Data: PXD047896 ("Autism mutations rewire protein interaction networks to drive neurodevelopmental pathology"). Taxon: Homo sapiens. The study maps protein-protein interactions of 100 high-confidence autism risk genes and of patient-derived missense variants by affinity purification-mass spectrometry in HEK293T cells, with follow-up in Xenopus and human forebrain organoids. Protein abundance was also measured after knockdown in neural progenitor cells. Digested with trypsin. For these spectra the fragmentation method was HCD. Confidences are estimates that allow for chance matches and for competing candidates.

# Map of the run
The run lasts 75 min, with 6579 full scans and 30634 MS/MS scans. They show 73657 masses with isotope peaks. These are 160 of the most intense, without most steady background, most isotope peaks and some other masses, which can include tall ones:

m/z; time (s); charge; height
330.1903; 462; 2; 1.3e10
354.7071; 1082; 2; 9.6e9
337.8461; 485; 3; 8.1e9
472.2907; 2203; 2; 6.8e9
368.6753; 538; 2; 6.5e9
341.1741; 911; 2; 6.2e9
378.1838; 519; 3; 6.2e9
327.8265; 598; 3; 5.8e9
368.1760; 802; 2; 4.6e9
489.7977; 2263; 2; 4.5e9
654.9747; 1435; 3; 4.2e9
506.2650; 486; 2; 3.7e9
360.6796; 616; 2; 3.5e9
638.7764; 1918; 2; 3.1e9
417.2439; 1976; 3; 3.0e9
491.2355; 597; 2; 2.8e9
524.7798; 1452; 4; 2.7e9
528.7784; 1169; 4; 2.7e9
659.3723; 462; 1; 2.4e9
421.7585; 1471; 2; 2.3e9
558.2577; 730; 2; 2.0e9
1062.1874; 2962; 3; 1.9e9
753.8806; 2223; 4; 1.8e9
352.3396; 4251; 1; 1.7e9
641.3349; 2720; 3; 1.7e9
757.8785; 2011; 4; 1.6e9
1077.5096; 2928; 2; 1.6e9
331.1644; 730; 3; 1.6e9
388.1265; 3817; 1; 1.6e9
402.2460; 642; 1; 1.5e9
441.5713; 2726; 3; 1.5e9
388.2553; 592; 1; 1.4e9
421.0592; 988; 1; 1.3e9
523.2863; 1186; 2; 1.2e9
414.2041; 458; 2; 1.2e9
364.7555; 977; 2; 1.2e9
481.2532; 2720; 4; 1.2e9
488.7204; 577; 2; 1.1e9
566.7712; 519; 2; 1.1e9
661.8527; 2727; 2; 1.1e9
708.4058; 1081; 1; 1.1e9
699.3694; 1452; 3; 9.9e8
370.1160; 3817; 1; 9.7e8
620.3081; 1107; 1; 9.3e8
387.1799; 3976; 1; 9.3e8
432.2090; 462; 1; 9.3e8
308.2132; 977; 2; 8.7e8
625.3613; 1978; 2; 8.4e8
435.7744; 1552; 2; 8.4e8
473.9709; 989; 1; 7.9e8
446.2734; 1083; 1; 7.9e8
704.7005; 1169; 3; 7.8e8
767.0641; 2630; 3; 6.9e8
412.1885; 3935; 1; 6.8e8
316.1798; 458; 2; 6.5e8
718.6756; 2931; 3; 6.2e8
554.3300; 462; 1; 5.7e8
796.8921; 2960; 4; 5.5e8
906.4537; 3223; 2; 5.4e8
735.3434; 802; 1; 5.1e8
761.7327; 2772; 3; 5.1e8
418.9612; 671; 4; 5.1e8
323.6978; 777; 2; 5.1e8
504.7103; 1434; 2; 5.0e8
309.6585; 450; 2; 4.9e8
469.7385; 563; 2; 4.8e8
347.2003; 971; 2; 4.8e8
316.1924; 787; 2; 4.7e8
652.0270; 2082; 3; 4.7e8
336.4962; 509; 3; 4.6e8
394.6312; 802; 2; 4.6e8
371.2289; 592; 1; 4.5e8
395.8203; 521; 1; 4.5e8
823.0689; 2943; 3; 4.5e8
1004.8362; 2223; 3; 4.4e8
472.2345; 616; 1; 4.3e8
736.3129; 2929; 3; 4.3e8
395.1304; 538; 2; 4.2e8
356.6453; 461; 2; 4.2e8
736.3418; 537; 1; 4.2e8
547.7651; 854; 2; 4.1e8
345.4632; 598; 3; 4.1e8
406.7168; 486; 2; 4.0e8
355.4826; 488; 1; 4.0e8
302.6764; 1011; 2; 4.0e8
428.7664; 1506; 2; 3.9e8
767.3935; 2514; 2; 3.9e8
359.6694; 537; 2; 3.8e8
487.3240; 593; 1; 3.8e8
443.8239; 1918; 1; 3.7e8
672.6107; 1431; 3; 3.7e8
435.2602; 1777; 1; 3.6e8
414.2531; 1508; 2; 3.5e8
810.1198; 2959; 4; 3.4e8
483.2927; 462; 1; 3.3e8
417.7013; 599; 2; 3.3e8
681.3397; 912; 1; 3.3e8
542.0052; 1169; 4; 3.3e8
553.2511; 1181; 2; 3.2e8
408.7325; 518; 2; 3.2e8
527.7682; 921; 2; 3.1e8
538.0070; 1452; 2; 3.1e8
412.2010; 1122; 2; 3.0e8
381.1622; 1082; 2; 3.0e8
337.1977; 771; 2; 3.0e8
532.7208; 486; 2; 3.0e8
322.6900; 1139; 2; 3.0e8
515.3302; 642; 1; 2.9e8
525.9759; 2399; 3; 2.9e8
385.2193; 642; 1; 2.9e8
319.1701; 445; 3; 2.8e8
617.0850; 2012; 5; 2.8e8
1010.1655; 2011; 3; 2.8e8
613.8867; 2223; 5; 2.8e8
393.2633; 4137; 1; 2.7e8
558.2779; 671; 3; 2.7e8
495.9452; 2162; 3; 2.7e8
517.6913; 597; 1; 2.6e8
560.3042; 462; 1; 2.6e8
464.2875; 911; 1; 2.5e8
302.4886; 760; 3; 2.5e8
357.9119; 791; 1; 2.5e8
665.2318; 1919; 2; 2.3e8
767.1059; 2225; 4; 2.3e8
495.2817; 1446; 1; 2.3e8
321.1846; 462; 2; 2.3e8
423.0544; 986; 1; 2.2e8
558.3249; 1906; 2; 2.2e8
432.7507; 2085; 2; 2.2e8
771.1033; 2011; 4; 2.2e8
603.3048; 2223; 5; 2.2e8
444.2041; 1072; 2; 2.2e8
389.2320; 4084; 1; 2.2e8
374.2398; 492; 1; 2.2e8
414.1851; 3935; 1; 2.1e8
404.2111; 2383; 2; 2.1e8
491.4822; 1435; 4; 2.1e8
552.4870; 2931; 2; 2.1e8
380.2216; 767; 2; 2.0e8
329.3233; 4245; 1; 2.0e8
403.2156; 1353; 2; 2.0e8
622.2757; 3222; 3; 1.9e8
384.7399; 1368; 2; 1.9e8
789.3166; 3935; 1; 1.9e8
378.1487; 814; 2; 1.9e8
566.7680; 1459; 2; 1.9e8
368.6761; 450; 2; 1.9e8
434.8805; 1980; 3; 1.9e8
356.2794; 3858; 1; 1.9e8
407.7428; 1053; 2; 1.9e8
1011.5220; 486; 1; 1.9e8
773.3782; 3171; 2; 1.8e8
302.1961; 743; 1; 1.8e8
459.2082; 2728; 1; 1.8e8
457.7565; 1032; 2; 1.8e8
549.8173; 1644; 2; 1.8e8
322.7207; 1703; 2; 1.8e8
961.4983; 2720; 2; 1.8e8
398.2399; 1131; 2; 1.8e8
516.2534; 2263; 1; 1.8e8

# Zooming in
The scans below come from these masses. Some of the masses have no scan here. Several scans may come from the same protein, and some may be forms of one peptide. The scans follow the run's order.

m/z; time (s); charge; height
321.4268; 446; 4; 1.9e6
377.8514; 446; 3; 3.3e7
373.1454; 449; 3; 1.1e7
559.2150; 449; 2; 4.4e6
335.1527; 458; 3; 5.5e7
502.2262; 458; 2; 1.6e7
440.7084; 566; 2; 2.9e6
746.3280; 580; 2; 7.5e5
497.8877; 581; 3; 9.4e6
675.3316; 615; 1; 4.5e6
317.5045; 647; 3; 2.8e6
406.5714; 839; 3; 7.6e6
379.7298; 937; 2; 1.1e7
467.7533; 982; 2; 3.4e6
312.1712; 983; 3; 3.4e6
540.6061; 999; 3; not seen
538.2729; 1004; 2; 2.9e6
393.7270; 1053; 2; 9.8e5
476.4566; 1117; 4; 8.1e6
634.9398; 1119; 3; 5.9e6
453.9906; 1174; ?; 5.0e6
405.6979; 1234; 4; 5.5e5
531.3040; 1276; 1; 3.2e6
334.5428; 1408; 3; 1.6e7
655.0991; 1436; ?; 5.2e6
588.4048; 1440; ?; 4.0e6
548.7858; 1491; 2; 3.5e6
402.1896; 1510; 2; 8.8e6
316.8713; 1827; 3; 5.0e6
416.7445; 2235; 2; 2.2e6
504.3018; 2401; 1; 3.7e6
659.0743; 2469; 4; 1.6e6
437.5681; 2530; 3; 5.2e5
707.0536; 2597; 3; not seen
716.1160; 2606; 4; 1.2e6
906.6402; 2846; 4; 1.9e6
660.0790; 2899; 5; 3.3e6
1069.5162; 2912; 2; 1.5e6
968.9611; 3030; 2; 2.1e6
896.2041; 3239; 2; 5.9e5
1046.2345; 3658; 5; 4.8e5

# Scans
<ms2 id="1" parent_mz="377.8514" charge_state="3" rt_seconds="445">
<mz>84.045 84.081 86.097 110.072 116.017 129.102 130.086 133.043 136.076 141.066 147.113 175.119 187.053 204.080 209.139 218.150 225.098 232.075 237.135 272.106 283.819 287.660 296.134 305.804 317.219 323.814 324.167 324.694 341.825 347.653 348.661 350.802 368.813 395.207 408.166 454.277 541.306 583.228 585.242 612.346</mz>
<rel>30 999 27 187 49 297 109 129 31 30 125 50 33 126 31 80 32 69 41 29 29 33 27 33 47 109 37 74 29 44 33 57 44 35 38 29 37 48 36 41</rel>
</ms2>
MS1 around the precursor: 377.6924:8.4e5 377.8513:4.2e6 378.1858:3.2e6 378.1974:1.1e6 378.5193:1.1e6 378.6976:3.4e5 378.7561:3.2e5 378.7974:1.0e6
Fragment annotation:
- 147.113: y1
- 218.150: y2
- 317.219: y3
- 454.277: y4
- 541.306: y5
- 612.346: y6
- 408.166: b7^2+
- 129.102: y1-H2O
- 130.086: y1-NH3
- 272.106: b2-NH3
- 296.134: internal ASH
- 324.167: internal SHV
- 395.207: internal ASHV
- 84.081: imm. K-NH3
- 110.072: imm. H
- 133.043: imm. C(cam)
Putative peptide: KC[Carbamidomethyl]AC[Carbamidomethyl]ASHVAK, confident

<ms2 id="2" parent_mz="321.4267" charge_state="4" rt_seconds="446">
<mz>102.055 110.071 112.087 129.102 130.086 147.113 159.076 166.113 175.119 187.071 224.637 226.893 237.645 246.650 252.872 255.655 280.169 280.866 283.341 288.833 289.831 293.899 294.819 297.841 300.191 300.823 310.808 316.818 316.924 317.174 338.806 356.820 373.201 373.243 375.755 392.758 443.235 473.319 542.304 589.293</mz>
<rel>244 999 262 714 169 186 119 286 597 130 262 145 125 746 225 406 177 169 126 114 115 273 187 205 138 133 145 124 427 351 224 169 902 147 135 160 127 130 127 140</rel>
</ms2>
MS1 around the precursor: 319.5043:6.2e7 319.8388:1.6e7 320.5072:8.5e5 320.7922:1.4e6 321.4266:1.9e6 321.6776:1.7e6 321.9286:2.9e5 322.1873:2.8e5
Fragment annotation:
- 175.119: y1
- 166.113: y2^2+
- 280.169: y4^2+
- 373.201: y6^2+
- 294.819: y7^3+
- 300.191: b2
- 443.235: y3-NH3
- 542.304: y4-NH3
- 102.055: a1
- 373.243: a3
- 316.924: precursor-H2O^4+
- 159.076: internal GE-CO
- 187.071: internal GE
- 110.071: imm. H
- 112.087: imm. R-NH3
- 317.174: precursor-H2O^4+ 13C
Putative peptide: EK[Trimethyl]THGEVERR, probable

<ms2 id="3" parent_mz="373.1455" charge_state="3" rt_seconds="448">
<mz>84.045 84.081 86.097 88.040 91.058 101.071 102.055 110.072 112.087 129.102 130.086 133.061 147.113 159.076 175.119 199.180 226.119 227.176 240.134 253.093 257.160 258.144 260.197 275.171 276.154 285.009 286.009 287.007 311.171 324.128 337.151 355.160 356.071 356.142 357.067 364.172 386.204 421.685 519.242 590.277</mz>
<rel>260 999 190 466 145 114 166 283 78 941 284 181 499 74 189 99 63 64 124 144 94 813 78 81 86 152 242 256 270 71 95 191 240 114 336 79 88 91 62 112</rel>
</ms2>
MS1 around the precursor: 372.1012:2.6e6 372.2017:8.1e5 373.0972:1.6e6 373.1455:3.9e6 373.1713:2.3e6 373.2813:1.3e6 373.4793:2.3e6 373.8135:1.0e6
Fragment annotation:
- 147.113: y1
- 275.171: y2
- 519.242: y4
- 590.277: y5
- 364.172: y6^2+
- 421.685: y7^2+
- 129.102: y1-H2O
- 130.086: y1-NH3
- 257.160: y2-H2O
- 258.144: y2-NH3
- 386.204: y3-H2O
- 88.040: a1
- 324.128: internal DHA
- 84.045: imm. E-H2O
- 84.081: imm. K-NH3
- 101.071: imm. Q
- 102.055: imm. E
- 110.072: imm. H
Putative peptide: DC[Carbamidomethyl]DHADEQK, confident

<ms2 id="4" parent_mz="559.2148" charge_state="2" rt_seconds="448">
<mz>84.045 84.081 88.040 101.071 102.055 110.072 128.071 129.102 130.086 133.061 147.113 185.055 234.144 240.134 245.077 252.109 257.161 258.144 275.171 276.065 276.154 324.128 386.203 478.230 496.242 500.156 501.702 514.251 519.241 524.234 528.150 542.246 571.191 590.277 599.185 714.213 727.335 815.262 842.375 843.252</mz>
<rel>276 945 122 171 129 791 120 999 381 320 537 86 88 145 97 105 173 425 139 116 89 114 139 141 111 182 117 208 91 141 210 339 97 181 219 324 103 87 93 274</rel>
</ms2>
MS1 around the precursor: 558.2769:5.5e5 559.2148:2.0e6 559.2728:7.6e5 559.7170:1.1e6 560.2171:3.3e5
The same neutral mass as scan 3, in a different charge state and at about the same time. Recurring here: scan 3's y1, y2, y4 and y5.
Fragment annotation:
- 147.113: y1
- 275.171: y2
- 519.241: y4
- 590.277: y5
- 727.335: y6
- 501.702: y8^2+
- 276.065: b2
- 528.150: b4
- 599.185: b5
- 714.213: b6
- 843.252: b7
- 129.102: y1-H2O
- 130.086: y1-NH3
- 257.161: y2-H2O
- 258.144: y2-NH3
- 386.203: y3-H2O
- 88.040: a1
- 500.156: a4
- 571.191: a5
- 815.262: a7
- 245.077: internal DE
- 324.128: internal DHA
- 84.045: imm. E-H2O
- 84.081: imm. K-NH3
- 101.071: imm. Q
- 102.055: imm. E
- 110.072: imm. H
Putative peptide: DC[Carbamidomethyl]DHADEQK, confident

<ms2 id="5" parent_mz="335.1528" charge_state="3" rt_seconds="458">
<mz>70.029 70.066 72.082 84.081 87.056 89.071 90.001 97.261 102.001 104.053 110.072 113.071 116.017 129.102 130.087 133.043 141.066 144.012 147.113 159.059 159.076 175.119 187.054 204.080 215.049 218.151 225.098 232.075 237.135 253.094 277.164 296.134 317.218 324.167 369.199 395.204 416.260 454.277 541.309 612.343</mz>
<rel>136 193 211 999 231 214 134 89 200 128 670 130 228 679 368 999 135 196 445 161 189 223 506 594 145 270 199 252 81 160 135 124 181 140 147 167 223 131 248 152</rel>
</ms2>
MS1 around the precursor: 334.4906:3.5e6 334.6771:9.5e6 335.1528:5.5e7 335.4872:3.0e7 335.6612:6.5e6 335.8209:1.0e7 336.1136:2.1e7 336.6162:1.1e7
Against scan 1, the neutral mass is about 128.10 Da lighter. The peaks in common include scan 1's y1, y2, y3, y4, y5 and y6.
Fragment annotation:
- 147.113: y1
- 218.151: y2
- 317.218: y3
- 454.277: y4
- 541.309: y5
- 612.343: y6
- 232.075: b2
- 129.102: y1-H2O
- 130.087: y1-NH3
- 133.043: a1
- 204.080: a2
- 141.066: internal AS-H2O
- 159.076: internal AS
- 225.098: internal SH
- 237.135: internal HV
- 296.134: internal ASH
- 324.167: internal SHV
- 395.204: internal ASHV
- 72.082: imm. V
- 84.081: imm. K-NH3
- 110.072: imm. H
Putative peptide: C[Carbamidomethyl]AC[Carbamidomethyl]ASHVAK, confident

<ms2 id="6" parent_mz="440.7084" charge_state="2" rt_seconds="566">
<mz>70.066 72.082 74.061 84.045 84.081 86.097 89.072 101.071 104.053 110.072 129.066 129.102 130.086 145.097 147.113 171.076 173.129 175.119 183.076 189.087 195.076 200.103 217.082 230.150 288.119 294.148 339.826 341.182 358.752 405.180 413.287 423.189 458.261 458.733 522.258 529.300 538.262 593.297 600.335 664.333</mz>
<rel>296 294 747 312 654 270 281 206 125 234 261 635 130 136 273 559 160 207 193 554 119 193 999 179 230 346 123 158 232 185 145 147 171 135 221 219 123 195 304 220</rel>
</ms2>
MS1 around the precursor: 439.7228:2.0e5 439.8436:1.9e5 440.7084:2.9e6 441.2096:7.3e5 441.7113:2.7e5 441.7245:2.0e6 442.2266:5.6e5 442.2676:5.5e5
Fragment annotation:
- 147.113: y1
- 294.148: y2
- 423.189: y3
- 522.258: y4
- 593.297: y5
- 664.333: y6
- 217.082: b2
- 288.119: b3
- 129.102: y1-H2O
- 130.086: y1-NH3
- 230.150: y2-CH4SO
- 405.180: y3-H2O
- 458.261: y4-CH4SO
- 529.300: y5-CH4SO
- 600.335: y6-CH4SO
- 74.061: a1
- 189.087: a2
- 72.082: imm. V
- 84.045: imm. E-H2O
- 84.081: imm. K-NH3
- 104.053: imm. M
Putative peptide: TDAAVEM[Oxidation]K, confident

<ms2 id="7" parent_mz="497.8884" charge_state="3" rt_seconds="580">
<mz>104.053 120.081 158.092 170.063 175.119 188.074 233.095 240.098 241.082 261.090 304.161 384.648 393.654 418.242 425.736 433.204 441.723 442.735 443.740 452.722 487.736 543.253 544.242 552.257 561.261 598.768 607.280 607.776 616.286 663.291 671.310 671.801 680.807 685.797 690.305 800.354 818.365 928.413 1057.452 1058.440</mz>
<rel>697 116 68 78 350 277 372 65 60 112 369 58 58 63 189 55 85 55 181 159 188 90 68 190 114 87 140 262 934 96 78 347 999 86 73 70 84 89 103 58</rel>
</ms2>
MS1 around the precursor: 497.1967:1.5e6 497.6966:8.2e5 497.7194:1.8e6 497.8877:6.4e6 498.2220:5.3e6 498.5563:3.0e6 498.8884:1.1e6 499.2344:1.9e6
Fragment annotation:
- 175.119: y1
- 304.161: y2
- 433.204: y3
- 561.261: y4
- 690.305: y5
- 818.365: y6
- 487.736: y7^2+
- 552.257: y8^2+
- 616.286: y9^2+
- 680.807: y10^2+
- 261.090: b2
- 158.092: y1-NH3
- 543.253: y4-H2O
- 800.354: y6-H2O
- 607.280: y9-H2O^2+
- 607.776: y9-NH3^2+
- 671.801: y10-H2O^2+
- 233.095: a2
- 104.053: imm. M
Putative peptide: MEQERQEQEER, confident

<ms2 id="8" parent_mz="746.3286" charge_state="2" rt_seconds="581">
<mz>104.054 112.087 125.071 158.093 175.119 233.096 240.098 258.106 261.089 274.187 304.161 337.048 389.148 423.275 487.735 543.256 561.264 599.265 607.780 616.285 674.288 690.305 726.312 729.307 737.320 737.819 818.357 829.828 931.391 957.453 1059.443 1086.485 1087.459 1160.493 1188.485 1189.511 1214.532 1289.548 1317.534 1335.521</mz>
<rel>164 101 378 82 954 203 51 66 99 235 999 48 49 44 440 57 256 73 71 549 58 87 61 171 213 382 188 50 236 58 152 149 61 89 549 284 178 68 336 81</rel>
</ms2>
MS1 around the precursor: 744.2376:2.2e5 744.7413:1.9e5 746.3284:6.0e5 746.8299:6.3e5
Same neutral mass as scan 7, at another charge and at about the same time. The peaks in common include that scan's b2, y1, y2, y4, y5, y6, y7^2+ and y9^2+.
Fragment annotation:
- 175.119: y1
- 304.161: y2
- 561.264: y4
- 690.305: y5
- 818.357: y6
- 487.735: y7^2+
- 616.285: y9^2+
- 261.089: b2
- 389.148: b3
- 674.288: b5
- 931.391: b7
- 1059.443: b8
- 1188.485: b9
- 1317.534: b10
- 158.093: y1-NH3
- 543.256: y4-H2O
- 1086.485: y8-NH3
- 1214.532: y9-NH3
- 233.096: a2
- 1160.493: a9
- 737.320: precursor-H2O^2+
- 737.819: precursor-NH3^2+
- 240.098: internal EQ-H2O
- 258.106: internal EQ
- 104.054: imm. M
- 112.087: imm. R-NH3
Putative peptide: MEQERQEQEER, confident

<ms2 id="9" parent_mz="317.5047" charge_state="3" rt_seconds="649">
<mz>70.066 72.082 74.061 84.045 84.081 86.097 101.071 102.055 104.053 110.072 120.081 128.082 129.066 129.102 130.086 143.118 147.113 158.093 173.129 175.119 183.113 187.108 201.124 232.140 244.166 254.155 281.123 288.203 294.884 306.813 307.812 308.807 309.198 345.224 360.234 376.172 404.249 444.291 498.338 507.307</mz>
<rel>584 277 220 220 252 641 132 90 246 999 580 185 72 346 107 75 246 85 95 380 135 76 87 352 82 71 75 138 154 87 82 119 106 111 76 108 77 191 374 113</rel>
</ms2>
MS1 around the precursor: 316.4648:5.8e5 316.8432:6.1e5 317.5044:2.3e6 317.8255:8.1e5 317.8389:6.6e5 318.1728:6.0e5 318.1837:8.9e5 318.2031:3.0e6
Fragment annotation:
- 175.119: y1
- 288.203: y2
- 444.291: y4
- 376.172: b3
- 158.093: y1-NH3
- 74.061: a1
- 72.082: imm. V
- 86.097: imm. L/I
- 104.053: imm. M
- 110.072: imm. H
Putative peptide: THHMGVIR, confident

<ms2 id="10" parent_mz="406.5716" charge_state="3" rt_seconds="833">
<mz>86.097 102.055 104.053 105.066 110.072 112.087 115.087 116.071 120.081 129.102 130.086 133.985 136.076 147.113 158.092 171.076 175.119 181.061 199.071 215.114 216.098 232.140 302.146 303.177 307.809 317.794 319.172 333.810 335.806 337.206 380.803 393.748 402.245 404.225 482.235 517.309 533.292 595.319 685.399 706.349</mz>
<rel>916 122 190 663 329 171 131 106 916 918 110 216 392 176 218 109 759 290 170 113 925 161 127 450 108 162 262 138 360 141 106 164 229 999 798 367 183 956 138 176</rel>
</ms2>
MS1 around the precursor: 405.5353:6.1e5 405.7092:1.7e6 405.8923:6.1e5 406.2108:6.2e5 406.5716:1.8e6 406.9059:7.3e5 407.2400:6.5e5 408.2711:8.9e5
Fragment annotation:
- 175.119: y1
- 232.140: y2
- 303.177: y3
- 404.225: y4
- 517.309: y5
- 685.399: y7
- 158.092: y1-NH3
- 215.114: y2-NH3
- 86.097: imm. L/I
- 102.055: imm. E
- 112.087: imm. R-NH3
- 120.081: imm. F
Putative peptide: FKKEPALTAGR, confident

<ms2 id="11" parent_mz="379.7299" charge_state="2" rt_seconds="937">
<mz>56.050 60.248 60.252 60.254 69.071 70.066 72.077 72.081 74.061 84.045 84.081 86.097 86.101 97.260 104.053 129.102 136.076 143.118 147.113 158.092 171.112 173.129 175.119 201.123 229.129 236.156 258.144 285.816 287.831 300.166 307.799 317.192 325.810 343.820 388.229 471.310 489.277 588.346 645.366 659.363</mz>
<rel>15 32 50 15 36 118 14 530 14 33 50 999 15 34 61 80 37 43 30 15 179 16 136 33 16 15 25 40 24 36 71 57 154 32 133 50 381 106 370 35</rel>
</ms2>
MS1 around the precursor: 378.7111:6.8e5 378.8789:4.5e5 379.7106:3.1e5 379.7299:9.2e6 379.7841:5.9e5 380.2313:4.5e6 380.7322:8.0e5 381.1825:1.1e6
Fragment annotation:
- 175.119: y1
- 489.277: y4
- 588.346: y5
- 645.366: y6
- 171.112: b2
- 158.092: y1-NH3
- 229.129: y2-NH3
- 143.118: a2
- 72.081: imm. V
- 84.081: imm. K-NH3
- 86.097: imm. L/I
Putative peptide: LGVKDAR, probable

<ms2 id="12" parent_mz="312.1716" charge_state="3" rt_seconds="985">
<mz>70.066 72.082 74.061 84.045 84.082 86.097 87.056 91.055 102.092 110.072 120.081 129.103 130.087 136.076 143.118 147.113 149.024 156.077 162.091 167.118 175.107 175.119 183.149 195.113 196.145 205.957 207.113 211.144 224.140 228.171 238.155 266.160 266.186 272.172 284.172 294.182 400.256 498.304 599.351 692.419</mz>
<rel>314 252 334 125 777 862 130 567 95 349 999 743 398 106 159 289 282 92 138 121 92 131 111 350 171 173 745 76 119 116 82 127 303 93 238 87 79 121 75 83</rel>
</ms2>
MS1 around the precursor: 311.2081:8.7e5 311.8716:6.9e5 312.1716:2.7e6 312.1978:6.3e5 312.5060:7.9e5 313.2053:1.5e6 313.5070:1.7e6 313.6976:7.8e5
Fragment annotation:
- 147.113: y1
- 74.061: y1^2+
- 284.172: y2
- 498.304: y4
- 599.351: y5
- 129.103: y1-H2O
- 130.087: y1-NH3
- 266.160: y2-H2O
- 207.113: a2
- 84.082: imm. K-NH3
- 86.097: imm. L/I
- 110.072: imm. H
- 120.081: imm. F
Putative peptide: SFTTTIHK, confident

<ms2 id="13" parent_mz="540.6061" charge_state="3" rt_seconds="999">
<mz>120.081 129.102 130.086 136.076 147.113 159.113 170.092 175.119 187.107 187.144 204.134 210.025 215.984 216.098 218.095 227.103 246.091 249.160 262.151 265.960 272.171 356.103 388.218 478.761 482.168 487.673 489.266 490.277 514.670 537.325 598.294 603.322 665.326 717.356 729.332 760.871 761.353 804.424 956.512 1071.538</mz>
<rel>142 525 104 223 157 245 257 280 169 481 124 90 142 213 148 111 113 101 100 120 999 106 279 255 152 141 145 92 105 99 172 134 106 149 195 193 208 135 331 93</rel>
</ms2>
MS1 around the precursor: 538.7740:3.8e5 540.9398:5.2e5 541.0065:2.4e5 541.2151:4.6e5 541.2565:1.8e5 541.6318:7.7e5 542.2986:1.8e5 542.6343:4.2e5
Fragment annotation:
- 147.113: y1
- 204.134: y2
- 388.218: y4
- 489.266: y5
- 956.512: y9
- 478.761: y9^2+
- 1071.538: y10
- 717.356: y13^2+
- 760.871: y14^2+
- 187.107: b2
- 761.353: b7
- 665.326: b12^2+
- 129.102: y1-H2O
- 130.086: y1-NH3
- 159.113: a2
- 120.081: imm. F
Putative peptide: VSSQFDPNKQTPSGK, confident

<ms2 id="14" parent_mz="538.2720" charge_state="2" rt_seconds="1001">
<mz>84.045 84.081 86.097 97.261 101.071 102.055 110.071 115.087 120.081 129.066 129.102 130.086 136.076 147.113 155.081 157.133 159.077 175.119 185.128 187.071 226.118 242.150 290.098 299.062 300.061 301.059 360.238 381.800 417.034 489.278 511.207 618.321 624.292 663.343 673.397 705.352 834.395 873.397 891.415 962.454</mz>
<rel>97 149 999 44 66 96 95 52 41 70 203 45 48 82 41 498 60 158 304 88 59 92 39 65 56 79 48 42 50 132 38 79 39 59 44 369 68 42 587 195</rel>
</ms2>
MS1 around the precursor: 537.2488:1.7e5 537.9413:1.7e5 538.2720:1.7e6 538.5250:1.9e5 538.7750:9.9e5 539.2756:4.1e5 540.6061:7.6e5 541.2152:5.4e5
Fragment annotation:
- 175.119: y1
- 489.278: y4
- 618.321: y5
- 705.352: y6
- 834.395: y7
- 891.415: y8
- 962.454: y9
- 185.128: b2
- 242.150: b3
- 157.133: a2
- 101.071: internal AG-CO
- 129.066: internal AG
- 159.077: internal GE-CO
- 187.071: internal GE
- 84.045: imm. E-H2O
- 86.097: imm. L/I
- 102.055: imm. E
Putative peptide: LAGESESNLR, confident

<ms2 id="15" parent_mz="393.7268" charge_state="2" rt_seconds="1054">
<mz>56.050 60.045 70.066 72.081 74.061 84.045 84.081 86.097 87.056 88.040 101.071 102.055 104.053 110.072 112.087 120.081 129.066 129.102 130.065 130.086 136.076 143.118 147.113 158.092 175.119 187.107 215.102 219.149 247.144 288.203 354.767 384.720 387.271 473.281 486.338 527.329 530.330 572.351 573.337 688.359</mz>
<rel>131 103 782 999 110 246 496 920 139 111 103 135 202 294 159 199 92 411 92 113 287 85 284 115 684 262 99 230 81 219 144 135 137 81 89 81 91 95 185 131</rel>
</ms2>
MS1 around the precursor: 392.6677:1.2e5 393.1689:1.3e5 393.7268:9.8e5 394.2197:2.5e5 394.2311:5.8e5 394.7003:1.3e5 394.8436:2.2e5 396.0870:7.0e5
Fragment annotation:
- 175.119: y1
- 288.203: y2
- 387.271: y3
- 486.338: y4
- 158.092: y1-NH3
- 87.056: a1
- 384.720: precursor-H2O^2+
- 72.081: imm. V
- 84.045: imm. E-H2O
- 86.097: imm. L/I
- 102.055: imm. E
- 112.087: imm. R-NH3
Putative peptide: NGEVVLR, probable

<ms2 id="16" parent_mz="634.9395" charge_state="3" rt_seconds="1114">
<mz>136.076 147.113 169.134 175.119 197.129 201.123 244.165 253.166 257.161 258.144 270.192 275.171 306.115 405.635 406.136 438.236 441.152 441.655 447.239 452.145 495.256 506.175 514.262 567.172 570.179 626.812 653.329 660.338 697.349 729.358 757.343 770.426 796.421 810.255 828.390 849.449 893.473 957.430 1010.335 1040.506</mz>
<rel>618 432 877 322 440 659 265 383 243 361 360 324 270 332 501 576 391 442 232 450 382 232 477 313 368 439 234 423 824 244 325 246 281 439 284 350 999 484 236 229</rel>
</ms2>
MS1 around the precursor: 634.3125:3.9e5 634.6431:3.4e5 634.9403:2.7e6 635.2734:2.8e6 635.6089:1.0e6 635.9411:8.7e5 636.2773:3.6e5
Fragment annotation:
- 147.113: y1
- 275.171: y2
- 438.236: y3
- 697.349: y6
- 796.421: y7
- 893.473: y8
- 447.239: y8^2+
- 270.192: b2
- 452.145: b3
- 567.172: b4
- 810.255: b6
- 405.635: b6^2+
- 441.152: b7^2+
- 1010.335: b8
- 257.161: y2-H2O
- 258.144: y2-NH3
- 253.166: b2-NH3
- 169.134: internal PV-CO
- 197.129: internal PV
- 136.076: imm. Y
Putative peptide: LREDENAEPVGTTYQK, carrying an iron(III) ion in place of three protons (+52.911 Da) at an undetermined site, probable

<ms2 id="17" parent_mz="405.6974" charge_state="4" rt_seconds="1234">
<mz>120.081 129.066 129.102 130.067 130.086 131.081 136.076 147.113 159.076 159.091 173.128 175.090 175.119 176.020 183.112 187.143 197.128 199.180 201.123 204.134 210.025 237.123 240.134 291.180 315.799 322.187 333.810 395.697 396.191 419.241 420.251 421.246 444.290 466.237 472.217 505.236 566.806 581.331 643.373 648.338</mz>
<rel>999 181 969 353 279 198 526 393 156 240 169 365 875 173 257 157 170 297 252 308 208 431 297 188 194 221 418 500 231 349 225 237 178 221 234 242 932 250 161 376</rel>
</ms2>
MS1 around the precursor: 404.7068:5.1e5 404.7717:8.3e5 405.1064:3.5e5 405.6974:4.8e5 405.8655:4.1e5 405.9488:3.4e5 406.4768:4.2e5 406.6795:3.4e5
Fragment annotation:
- 175.119: y1
- 322.187: y2
- 643.373: y5
- 120.081: imm. F
Putative peptide: HDGASSDGHLAHIFR, possible

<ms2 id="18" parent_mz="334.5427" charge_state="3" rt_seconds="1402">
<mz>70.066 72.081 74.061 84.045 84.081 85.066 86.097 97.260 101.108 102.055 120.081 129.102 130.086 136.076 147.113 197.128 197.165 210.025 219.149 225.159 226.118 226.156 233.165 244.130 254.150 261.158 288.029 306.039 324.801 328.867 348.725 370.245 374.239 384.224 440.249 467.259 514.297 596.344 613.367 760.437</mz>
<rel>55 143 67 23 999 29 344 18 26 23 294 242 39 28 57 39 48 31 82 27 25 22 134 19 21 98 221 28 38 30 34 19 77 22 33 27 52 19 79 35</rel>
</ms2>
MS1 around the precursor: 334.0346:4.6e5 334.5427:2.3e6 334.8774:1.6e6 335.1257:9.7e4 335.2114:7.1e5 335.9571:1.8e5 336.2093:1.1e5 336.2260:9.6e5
Fragment annotation:
- 147.113: y1
- 74.061: y1^2+
- 261.158: y2
- 760.437: y7
- 254.150: y7^3+
- 129.102: y1-H2O
- 130.086: y1-NH3
- 244.130: y2-NH3
- 225.159: b2-NH3
- 101.108: a1
- 328.867: precursor-NH3^3+
- 370.245: internal IKQ
- 72.081: imm. V
- 84.045: imm. Q-NH3
- 84.081: imm. K-NH3
- 86.097: imm. L/I
Putative peptide: KIKQSVGNK, probable

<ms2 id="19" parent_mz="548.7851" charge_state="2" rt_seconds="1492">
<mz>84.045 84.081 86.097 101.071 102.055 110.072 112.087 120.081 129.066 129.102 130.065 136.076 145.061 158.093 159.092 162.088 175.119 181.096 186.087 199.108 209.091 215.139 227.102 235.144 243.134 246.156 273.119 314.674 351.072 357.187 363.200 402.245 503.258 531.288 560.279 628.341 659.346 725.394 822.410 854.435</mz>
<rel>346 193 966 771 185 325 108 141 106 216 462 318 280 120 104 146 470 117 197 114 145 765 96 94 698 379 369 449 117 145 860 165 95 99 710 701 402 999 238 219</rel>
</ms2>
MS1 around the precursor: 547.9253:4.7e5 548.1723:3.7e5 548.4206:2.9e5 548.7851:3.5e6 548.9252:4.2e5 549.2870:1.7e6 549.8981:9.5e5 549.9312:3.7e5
Fragment annotation:
- 175.119: y1
- 402.245: y3
- 531.288: y4
- 628.341: y5
- 314.674: y5^2+
- 725.394: y6
- 363.200: y6^2+
- 854.435: y7
- 243.134: b2
- 158.093: y1-NH3
- 215.139: a2
- 199.108: internal EP-CO
- 209.091: internal EP-H2O
- 227.102: internal EP
- 84.045: imm. E-H2O
- 86.097: imm. L/I
- 102.055: imm. E
- 112.087: imm. R-NH3
Putative peptide: LEEPPELNR, confident

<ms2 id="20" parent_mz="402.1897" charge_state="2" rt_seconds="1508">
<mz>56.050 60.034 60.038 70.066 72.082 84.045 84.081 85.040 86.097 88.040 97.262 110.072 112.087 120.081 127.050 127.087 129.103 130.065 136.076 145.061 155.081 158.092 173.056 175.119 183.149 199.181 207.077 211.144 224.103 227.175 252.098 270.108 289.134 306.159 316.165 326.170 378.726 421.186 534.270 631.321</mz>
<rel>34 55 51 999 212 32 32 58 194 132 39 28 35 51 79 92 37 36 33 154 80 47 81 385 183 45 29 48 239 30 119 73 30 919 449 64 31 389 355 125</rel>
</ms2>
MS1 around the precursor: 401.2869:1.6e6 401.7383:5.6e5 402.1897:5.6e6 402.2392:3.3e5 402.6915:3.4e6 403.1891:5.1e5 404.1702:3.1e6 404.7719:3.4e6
Fragment annotation:
- 175.119: y1
- 306.159: y2
- 421.186: y3
- 534.270: y4
- 631.321: y5
- 316.165: y5^2+
- 173.056: b2
- 270.108: b3
- 158.092: y1-NH3
- 289.134: y2-NH3
- 252.098: b3-H2O
- 88.040: a1
- 145.061: a2
- 127.087: internal GP-CO
- 155.081: internal GP
- 183.149: internal PL-CO
- 211.144: internal PL
- 326.170: internal PLD
- 70.066: imm. P
- 86.097: imm. L/I
- 112.087: imm. R-NH3
Putative peptide: DGPLDMR, confident

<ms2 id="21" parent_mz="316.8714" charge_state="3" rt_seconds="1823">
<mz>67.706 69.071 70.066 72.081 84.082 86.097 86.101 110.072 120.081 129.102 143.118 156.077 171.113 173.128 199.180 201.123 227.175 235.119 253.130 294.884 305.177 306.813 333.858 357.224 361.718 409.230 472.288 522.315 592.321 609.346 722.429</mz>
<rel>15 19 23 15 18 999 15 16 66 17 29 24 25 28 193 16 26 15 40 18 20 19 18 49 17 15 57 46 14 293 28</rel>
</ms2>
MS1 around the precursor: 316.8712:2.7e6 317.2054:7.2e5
Fragment annotation:
- 722.429: y6
- 361.718: y6^2+
- 227.175: b2
- 129.102: y1-H2O
- 199.180: a2
- 357.224: internal LRS
- 84.082: imm. K-NH3
- 86.097: imm. L/I
- 120.081: imm. F
Putative peptide: ILRSKFGK, possible

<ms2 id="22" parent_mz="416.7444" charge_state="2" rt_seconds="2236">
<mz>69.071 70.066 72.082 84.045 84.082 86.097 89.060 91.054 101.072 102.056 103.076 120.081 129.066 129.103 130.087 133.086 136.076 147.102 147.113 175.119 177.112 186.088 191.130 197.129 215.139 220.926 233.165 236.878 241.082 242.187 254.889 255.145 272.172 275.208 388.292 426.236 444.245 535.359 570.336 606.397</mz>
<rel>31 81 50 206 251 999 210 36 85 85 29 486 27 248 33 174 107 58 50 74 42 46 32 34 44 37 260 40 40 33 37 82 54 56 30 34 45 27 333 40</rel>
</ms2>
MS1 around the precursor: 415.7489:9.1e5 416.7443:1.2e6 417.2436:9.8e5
Fragment annotation:
- 175.119: y1
- 570.336: b5
- 72.082: imm. V
- 84.045: imm. E-H2O
- 84.082: imm. K-NH3
- 102.056: imm. E
Putative peptide: KVERGSR as its M+1 isotope, unlikely; TIDDLKK, unlikely

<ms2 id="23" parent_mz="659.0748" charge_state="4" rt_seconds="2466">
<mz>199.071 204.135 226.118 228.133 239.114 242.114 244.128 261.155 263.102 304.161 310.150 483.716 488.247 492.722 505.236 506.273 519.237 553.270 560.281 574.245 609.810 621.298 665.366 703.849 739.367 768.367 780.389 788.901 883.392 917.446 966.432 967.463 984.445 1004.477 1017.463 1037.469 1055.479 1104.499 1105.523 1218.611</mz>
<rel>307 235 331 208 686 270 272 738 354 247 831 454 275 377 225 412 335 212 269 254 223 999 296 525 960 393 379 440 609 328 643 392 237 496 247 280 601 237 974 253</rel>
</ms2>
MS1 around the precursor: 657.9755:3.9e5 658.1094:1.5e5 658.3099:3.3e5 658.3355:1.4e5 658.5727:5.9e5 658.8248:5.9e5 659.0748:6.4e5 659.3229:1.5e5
Fragment annotation: no ion series assigned
Putative peptide: none found

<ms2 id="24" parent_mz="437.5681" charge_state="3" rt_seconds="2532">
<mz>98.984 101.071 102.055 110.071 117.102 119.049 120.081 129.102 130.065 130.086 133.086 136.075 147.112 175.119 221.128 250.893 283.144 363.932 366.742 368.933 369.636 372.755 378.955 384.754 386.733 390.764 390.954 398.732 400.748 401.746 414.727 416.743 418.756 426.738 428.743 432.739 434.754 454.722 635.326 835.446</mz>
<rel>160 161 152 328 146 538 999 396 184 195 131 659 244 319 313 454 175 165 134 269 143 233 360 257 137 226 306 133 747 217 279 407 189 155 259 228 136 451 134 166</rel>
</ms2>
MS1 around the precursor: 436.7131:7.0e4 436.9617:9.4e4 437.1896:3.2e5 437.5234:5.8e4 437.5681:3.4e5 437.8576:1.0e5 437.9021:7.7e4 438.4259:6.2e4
Fragment annotation:
- 147.112: y1
- 635.326: y5
- 835.446: y7
- 129.102: y1-H2O
- 130.086: y1-NH3
- 101.071: imm. Q
- 110.071: imm. H
- 120.081: imm. F
Putative peptide: VQTFSIHFGFK, probable

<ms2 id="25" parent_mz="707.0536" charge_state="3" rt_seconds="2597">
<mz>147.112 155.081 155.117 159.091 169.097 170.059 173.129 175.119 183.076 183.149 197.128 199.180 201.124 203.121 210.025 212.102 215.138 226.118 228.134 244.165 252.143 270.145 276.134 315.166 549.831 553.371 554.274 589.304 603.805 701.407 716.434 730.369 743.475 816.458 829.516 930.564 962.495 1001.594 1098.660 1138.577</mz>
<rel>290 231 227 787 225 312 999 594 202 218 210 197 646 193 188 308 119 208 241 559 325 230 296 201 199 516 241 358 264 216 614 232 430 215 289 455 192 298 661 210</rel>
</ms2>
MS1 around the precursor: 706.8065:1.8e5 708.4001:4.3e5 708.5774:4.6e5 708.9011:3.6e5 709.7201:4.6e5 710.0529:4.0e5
Fragment annotation: no ion series assigned
Putative peptide: unassigned

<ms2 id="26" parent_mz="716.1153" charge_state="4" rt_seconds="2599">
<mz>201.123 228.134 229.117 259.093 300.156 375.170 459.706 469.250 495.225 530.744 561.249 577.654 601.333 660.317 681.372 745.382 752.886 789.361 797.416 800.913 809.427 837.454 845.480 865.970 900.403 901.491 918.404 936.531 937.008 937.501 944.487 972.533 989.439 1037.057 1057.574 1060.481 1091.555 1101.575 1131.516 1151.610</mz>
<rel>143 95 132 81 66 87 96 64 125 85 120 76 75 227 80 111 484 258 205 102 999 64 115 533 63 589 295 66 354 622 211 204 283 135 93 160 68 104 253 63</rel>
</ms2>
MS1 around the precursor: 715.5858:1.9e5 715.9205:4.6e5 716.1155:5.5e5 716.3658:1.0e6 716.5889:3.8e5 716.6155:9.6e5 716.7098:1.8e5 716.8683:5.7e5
Fragment annotation:
- 937.501: y7
- 469.250: y7^2+
- 752.886: y12^2+
- 809.427: y13^2+
- 865.970: y14^2+
- 577.654: y14^3+
- 901.491: y15^2+
- 601.333: y15^3+
- 937.008: y16^2+
- 972.533: y17^2+
- 1037.057: y18^2+
- 1101.575: y19^2+
- 561.249: b5
- 660.317: b6
- 789.361: b7
- 918.404: b8
- 459.706: b8^2+
- 989.439: b9
- 495.225: b9^2+
- 1060.481: b10
- 530.744: b10^2+
- 1131.516: b11
- 800.913: y13-NH3^2+
- 900.403: b8-H2O
- 201.123: internal EV-CO
- 229.117: internal EV
- 259.093: internal EE
Putative peptide: KSESEVEEAAAIIAQRPDNPREFFK, probable

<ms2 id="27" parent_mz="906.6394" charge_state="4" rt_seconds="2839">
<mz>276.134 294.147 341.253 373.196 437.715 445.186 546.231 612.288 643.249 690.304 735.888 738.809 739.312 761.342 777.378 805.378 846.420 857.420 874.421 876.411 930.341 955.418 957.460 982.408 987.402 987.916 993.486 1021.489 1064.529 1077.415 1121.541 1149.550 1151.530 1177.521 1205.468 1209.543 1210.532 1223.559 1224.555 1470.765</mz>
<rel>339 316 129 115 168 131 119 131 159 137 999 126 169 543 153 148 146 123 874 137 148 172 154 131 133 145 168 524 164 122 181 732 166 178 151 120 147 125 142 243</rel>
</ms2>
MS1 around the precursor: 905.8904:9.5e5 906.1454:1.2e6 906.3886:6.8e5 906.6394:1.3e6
Fragment annotation: no ion series assigned
Putative peptide: no reliable match

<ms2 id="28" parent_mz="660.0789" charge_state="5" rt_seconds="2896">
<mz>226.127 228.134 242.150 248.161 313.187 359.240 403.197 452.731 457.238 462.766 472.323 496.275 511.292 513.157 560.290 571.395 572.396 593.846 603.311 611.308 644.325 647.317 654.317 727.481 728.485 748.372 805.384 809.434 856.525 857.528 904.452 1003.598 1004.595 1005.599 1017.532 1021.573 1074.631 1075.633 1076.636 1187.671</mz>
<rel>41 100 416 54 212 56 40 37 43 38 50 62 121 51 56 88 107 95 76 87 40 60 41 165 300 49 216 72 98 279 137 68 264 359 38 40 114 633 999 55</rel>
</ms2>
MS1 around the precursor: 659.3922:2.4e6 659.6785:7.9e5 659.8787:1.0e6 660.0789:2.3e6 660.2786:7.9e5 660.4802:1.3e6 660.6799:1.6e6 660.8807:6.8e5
Fragment annotation: no ion series assigned
Putative peptide: no peptide assigned

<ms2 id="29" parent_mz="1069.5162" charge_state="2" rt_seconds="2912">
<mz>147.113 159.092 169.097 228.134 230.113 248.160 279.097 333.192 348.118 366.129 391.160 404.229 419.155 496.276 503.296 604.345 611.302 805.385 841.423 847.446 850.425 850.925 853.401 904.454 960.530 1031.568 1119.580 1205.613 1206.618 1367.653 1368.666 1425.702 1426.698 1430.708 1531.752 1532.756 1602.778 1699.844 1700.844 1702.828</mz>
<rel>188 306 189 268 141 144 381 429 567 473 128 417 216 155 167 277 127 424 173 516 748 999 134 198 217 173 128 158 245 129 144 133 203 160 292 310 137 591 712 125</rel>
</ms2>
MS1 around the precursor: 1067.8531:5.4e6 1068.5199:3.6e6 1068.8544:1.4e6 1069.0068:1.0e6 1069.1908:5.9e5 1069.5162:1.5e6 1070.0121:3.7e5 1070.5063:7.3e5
Fragment annotation: no ion series assigned
Putative peptide: no confident match

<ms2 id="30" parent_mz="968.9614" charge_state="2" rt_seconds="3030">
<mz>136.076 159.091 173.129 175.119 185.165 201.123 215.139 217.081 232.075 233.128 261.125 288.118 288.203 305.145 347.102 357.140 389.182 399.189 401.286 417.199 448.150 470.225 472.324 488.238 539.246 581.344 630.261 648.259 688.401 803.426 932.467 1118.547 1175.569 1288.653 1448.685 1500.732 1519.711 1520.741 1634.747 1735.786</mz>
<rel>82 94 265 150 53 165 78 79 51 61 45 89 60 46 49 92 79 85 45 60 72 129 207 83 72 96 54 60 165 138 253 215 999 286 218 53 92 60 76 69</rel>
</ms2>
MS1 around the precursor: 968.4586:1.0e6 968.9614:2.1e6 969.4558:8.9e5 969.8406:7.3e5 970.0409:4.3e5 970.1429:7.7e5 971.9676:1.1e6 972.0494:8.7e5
Fragment annotation:
- 1288.653: y10
- 1448.685: y11
- 1519.711: y12
- 1735.786: y14
- 201.123: b2
- 417.199: b4
- 488.238: b5
- 648.259: b6
- 399.189: b4-H2O
- 470.225: b5-H2O
- 630.261: b6-H2O
- 173.129: a2
- 288.118: internal ESA
- 448.150: internal ESAC[Carbamidomethyl]
- 136.076: imm. Y
Putative peptide: LSESAC[Carbamidomethyl]RFYSQQM[Oxidation]KGK as its M+1 isotope, possible

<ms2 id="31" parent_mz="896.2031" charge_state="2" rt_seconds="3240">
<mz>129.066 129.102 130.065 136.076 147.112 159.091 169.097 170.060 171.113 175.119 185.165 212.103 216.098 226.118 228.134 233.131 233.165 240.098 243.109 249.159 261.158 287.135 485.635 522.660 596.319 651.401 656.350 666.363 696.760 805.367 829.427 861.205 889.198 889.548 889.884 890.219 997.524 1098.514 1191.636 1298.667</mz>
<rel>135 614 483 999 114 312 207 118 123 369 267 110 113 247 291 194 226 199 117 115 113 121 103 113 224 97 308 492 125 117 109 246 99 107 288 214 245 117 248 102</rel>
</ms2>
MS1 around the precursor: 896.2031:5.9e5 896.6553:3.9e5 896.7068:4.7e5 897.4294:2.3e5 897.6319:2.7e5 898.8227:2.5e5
Fragment annotation: no ion series assigned
Putative peptide: no confident match

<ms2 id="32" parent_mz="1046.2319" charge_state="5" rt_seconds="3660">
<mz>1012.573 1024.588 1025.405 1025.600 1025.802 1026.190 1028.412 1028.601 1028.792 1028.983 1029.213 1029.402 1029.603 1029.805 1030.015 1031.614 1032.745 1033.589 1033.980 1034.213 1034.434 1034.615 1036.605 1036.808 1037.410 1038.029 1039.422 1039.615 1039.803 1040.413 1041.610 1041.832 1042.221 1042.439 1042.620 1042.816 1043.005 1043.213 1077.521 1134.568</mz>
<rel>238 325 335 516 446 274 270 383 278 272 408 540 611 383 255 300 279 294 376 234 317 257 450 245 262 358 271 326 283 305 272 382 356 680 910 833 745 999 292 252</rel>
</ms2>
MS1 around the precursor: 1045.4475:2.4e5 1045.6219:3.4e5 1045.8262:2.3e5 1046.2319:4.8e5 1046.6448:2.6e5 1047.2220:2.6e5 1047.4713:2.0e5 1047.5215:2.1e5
Fragment annotation: no ion series assigned
Putative peptide: not identified

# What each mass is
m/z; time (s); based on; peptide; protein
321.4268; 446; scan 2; EK[Trimethyl]THGEVERR; VCP
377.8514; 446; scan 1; KC[Carbamidomethyl]AC[Carbamidomethyl]ASHVAK; DBN1
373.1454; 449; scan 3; DC[Carbamidomethyl]DHADEQK; CNBP
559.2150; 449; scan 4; DC[Carbamidomethyl]DHADEQK; CNBP
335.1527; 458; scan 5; C[Carbamidomethyl]AC[Carbamidomethyl]ASHVAK; DBN1
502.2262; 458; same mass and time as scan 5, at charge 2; C[Carbamidomethyl]AC[Carbamidomethyl]ASHVAK; DBN1
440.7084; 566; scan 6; TDAAVEM[Oxidation]K; DBN1
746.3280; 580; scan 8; MEQERQEQEER; DBN1
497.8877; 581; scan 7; MEQERQEQEER; DBN1
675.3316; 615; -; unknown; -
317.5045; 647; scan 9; THHMGVIR; IBA57
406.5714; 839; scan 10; FKKEPALTAGR; IRF2BP2
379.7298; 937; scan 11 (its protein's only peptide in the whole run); LGVKDAR; POLDIP3 (rests on one peptide)
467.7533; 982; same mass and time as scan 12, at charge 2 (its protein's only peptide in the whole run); SFTTTIHK; MAD2L1 (rests on one peptide)
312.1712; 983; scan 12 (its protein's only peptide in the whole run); SFTTTIHK; MAD2L1 (rests on one peptide)
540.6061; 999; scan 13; VSSQFDPNKQTPSGK; EXOSC10
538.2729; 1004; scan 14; LAGESESNLR; VCP
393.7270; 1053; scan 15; NGEVVLR; NARF
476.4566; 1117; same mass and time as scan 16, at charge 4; LREDENAEPVGTTYQK plus an iron(III) ion in place of three protons (+52.911 Da), site not determined; DBN1
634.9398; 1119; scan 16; LREDENAEPVGTTYQK and an iron(III) ion in place of three protons (+52.911 Da), position not fixed by the fragments; DBN1
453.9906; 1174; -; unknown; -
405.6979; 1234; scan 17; HDGASSDGHLAHIFR (uncertain); NARF, if the peptide is right
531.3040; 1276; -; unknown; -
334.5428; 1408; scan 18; KIKQSVGNK; EXOSC10
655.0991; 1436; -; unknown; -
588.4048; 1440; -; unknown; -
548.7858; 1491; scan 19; LEEPPELNR; IRF2BP2
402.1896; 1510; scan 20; DGPLDMR; -
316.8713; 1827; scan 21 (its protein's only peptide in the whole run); ILRSKFGK (uncertain); PAX3, if the peptide is right (rests on one peptide)
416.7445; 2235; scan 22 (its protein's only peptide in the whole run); KVERGSR as its M+1 isotope (only a guess); ELP1, if the peptide is right (rests on one peptide)
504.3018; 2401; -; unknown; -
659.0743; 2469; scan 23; unknown; -
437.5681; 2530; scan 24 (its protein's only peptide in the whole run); VQTFSIHFGFK; CDC45 (rests on one peptide)
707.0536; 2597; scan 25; unknown; -
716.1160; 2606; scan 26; KSESEVEEAAAIIAQRPDNPREFFK; DBN1
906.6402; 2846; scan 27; unknown; -
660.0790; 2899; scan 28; unknown; -
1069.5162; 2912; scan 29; unknown; -
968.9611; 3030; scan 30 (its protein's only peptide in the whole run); LSESAC[Carbamidomethyl]RFYSQQM[Oxidation]KGK as its M+1 isotope (uncertain); SOS1, if the peptide is right (rests on one peptide)
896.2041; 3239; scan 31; unknown; -
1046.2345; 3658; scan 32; unknown; -

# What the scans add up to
- Scans 1, 5, 6, 7, 8, 16 and 26: 6 peptides of Drebrin (DBN1, Q16643). These scans cover residues 95-104, 150-173, 211-221 and 271-295 of its 649 residues.
- Scans 2 and 14: 2 peptides of Transitional endoplasmic reticulum ATPase (VCP, P55072). These scans cover residues 278-287 and 314-323 of its 806 residues.
- Scans 10 and 19: 2 peptides of Interferon regulatory factor 2-binding protein 2 (IRF2BP2, Q7Z5L9). These scans cover residues 165-173 and 325-335 of its 587 residues.
- Scans 13 and 18: 2 peptides of Exosome complex component 10 (EXOSC10, Q01780). These scans cover residues 836-850 and 857-865 of its 885 residues.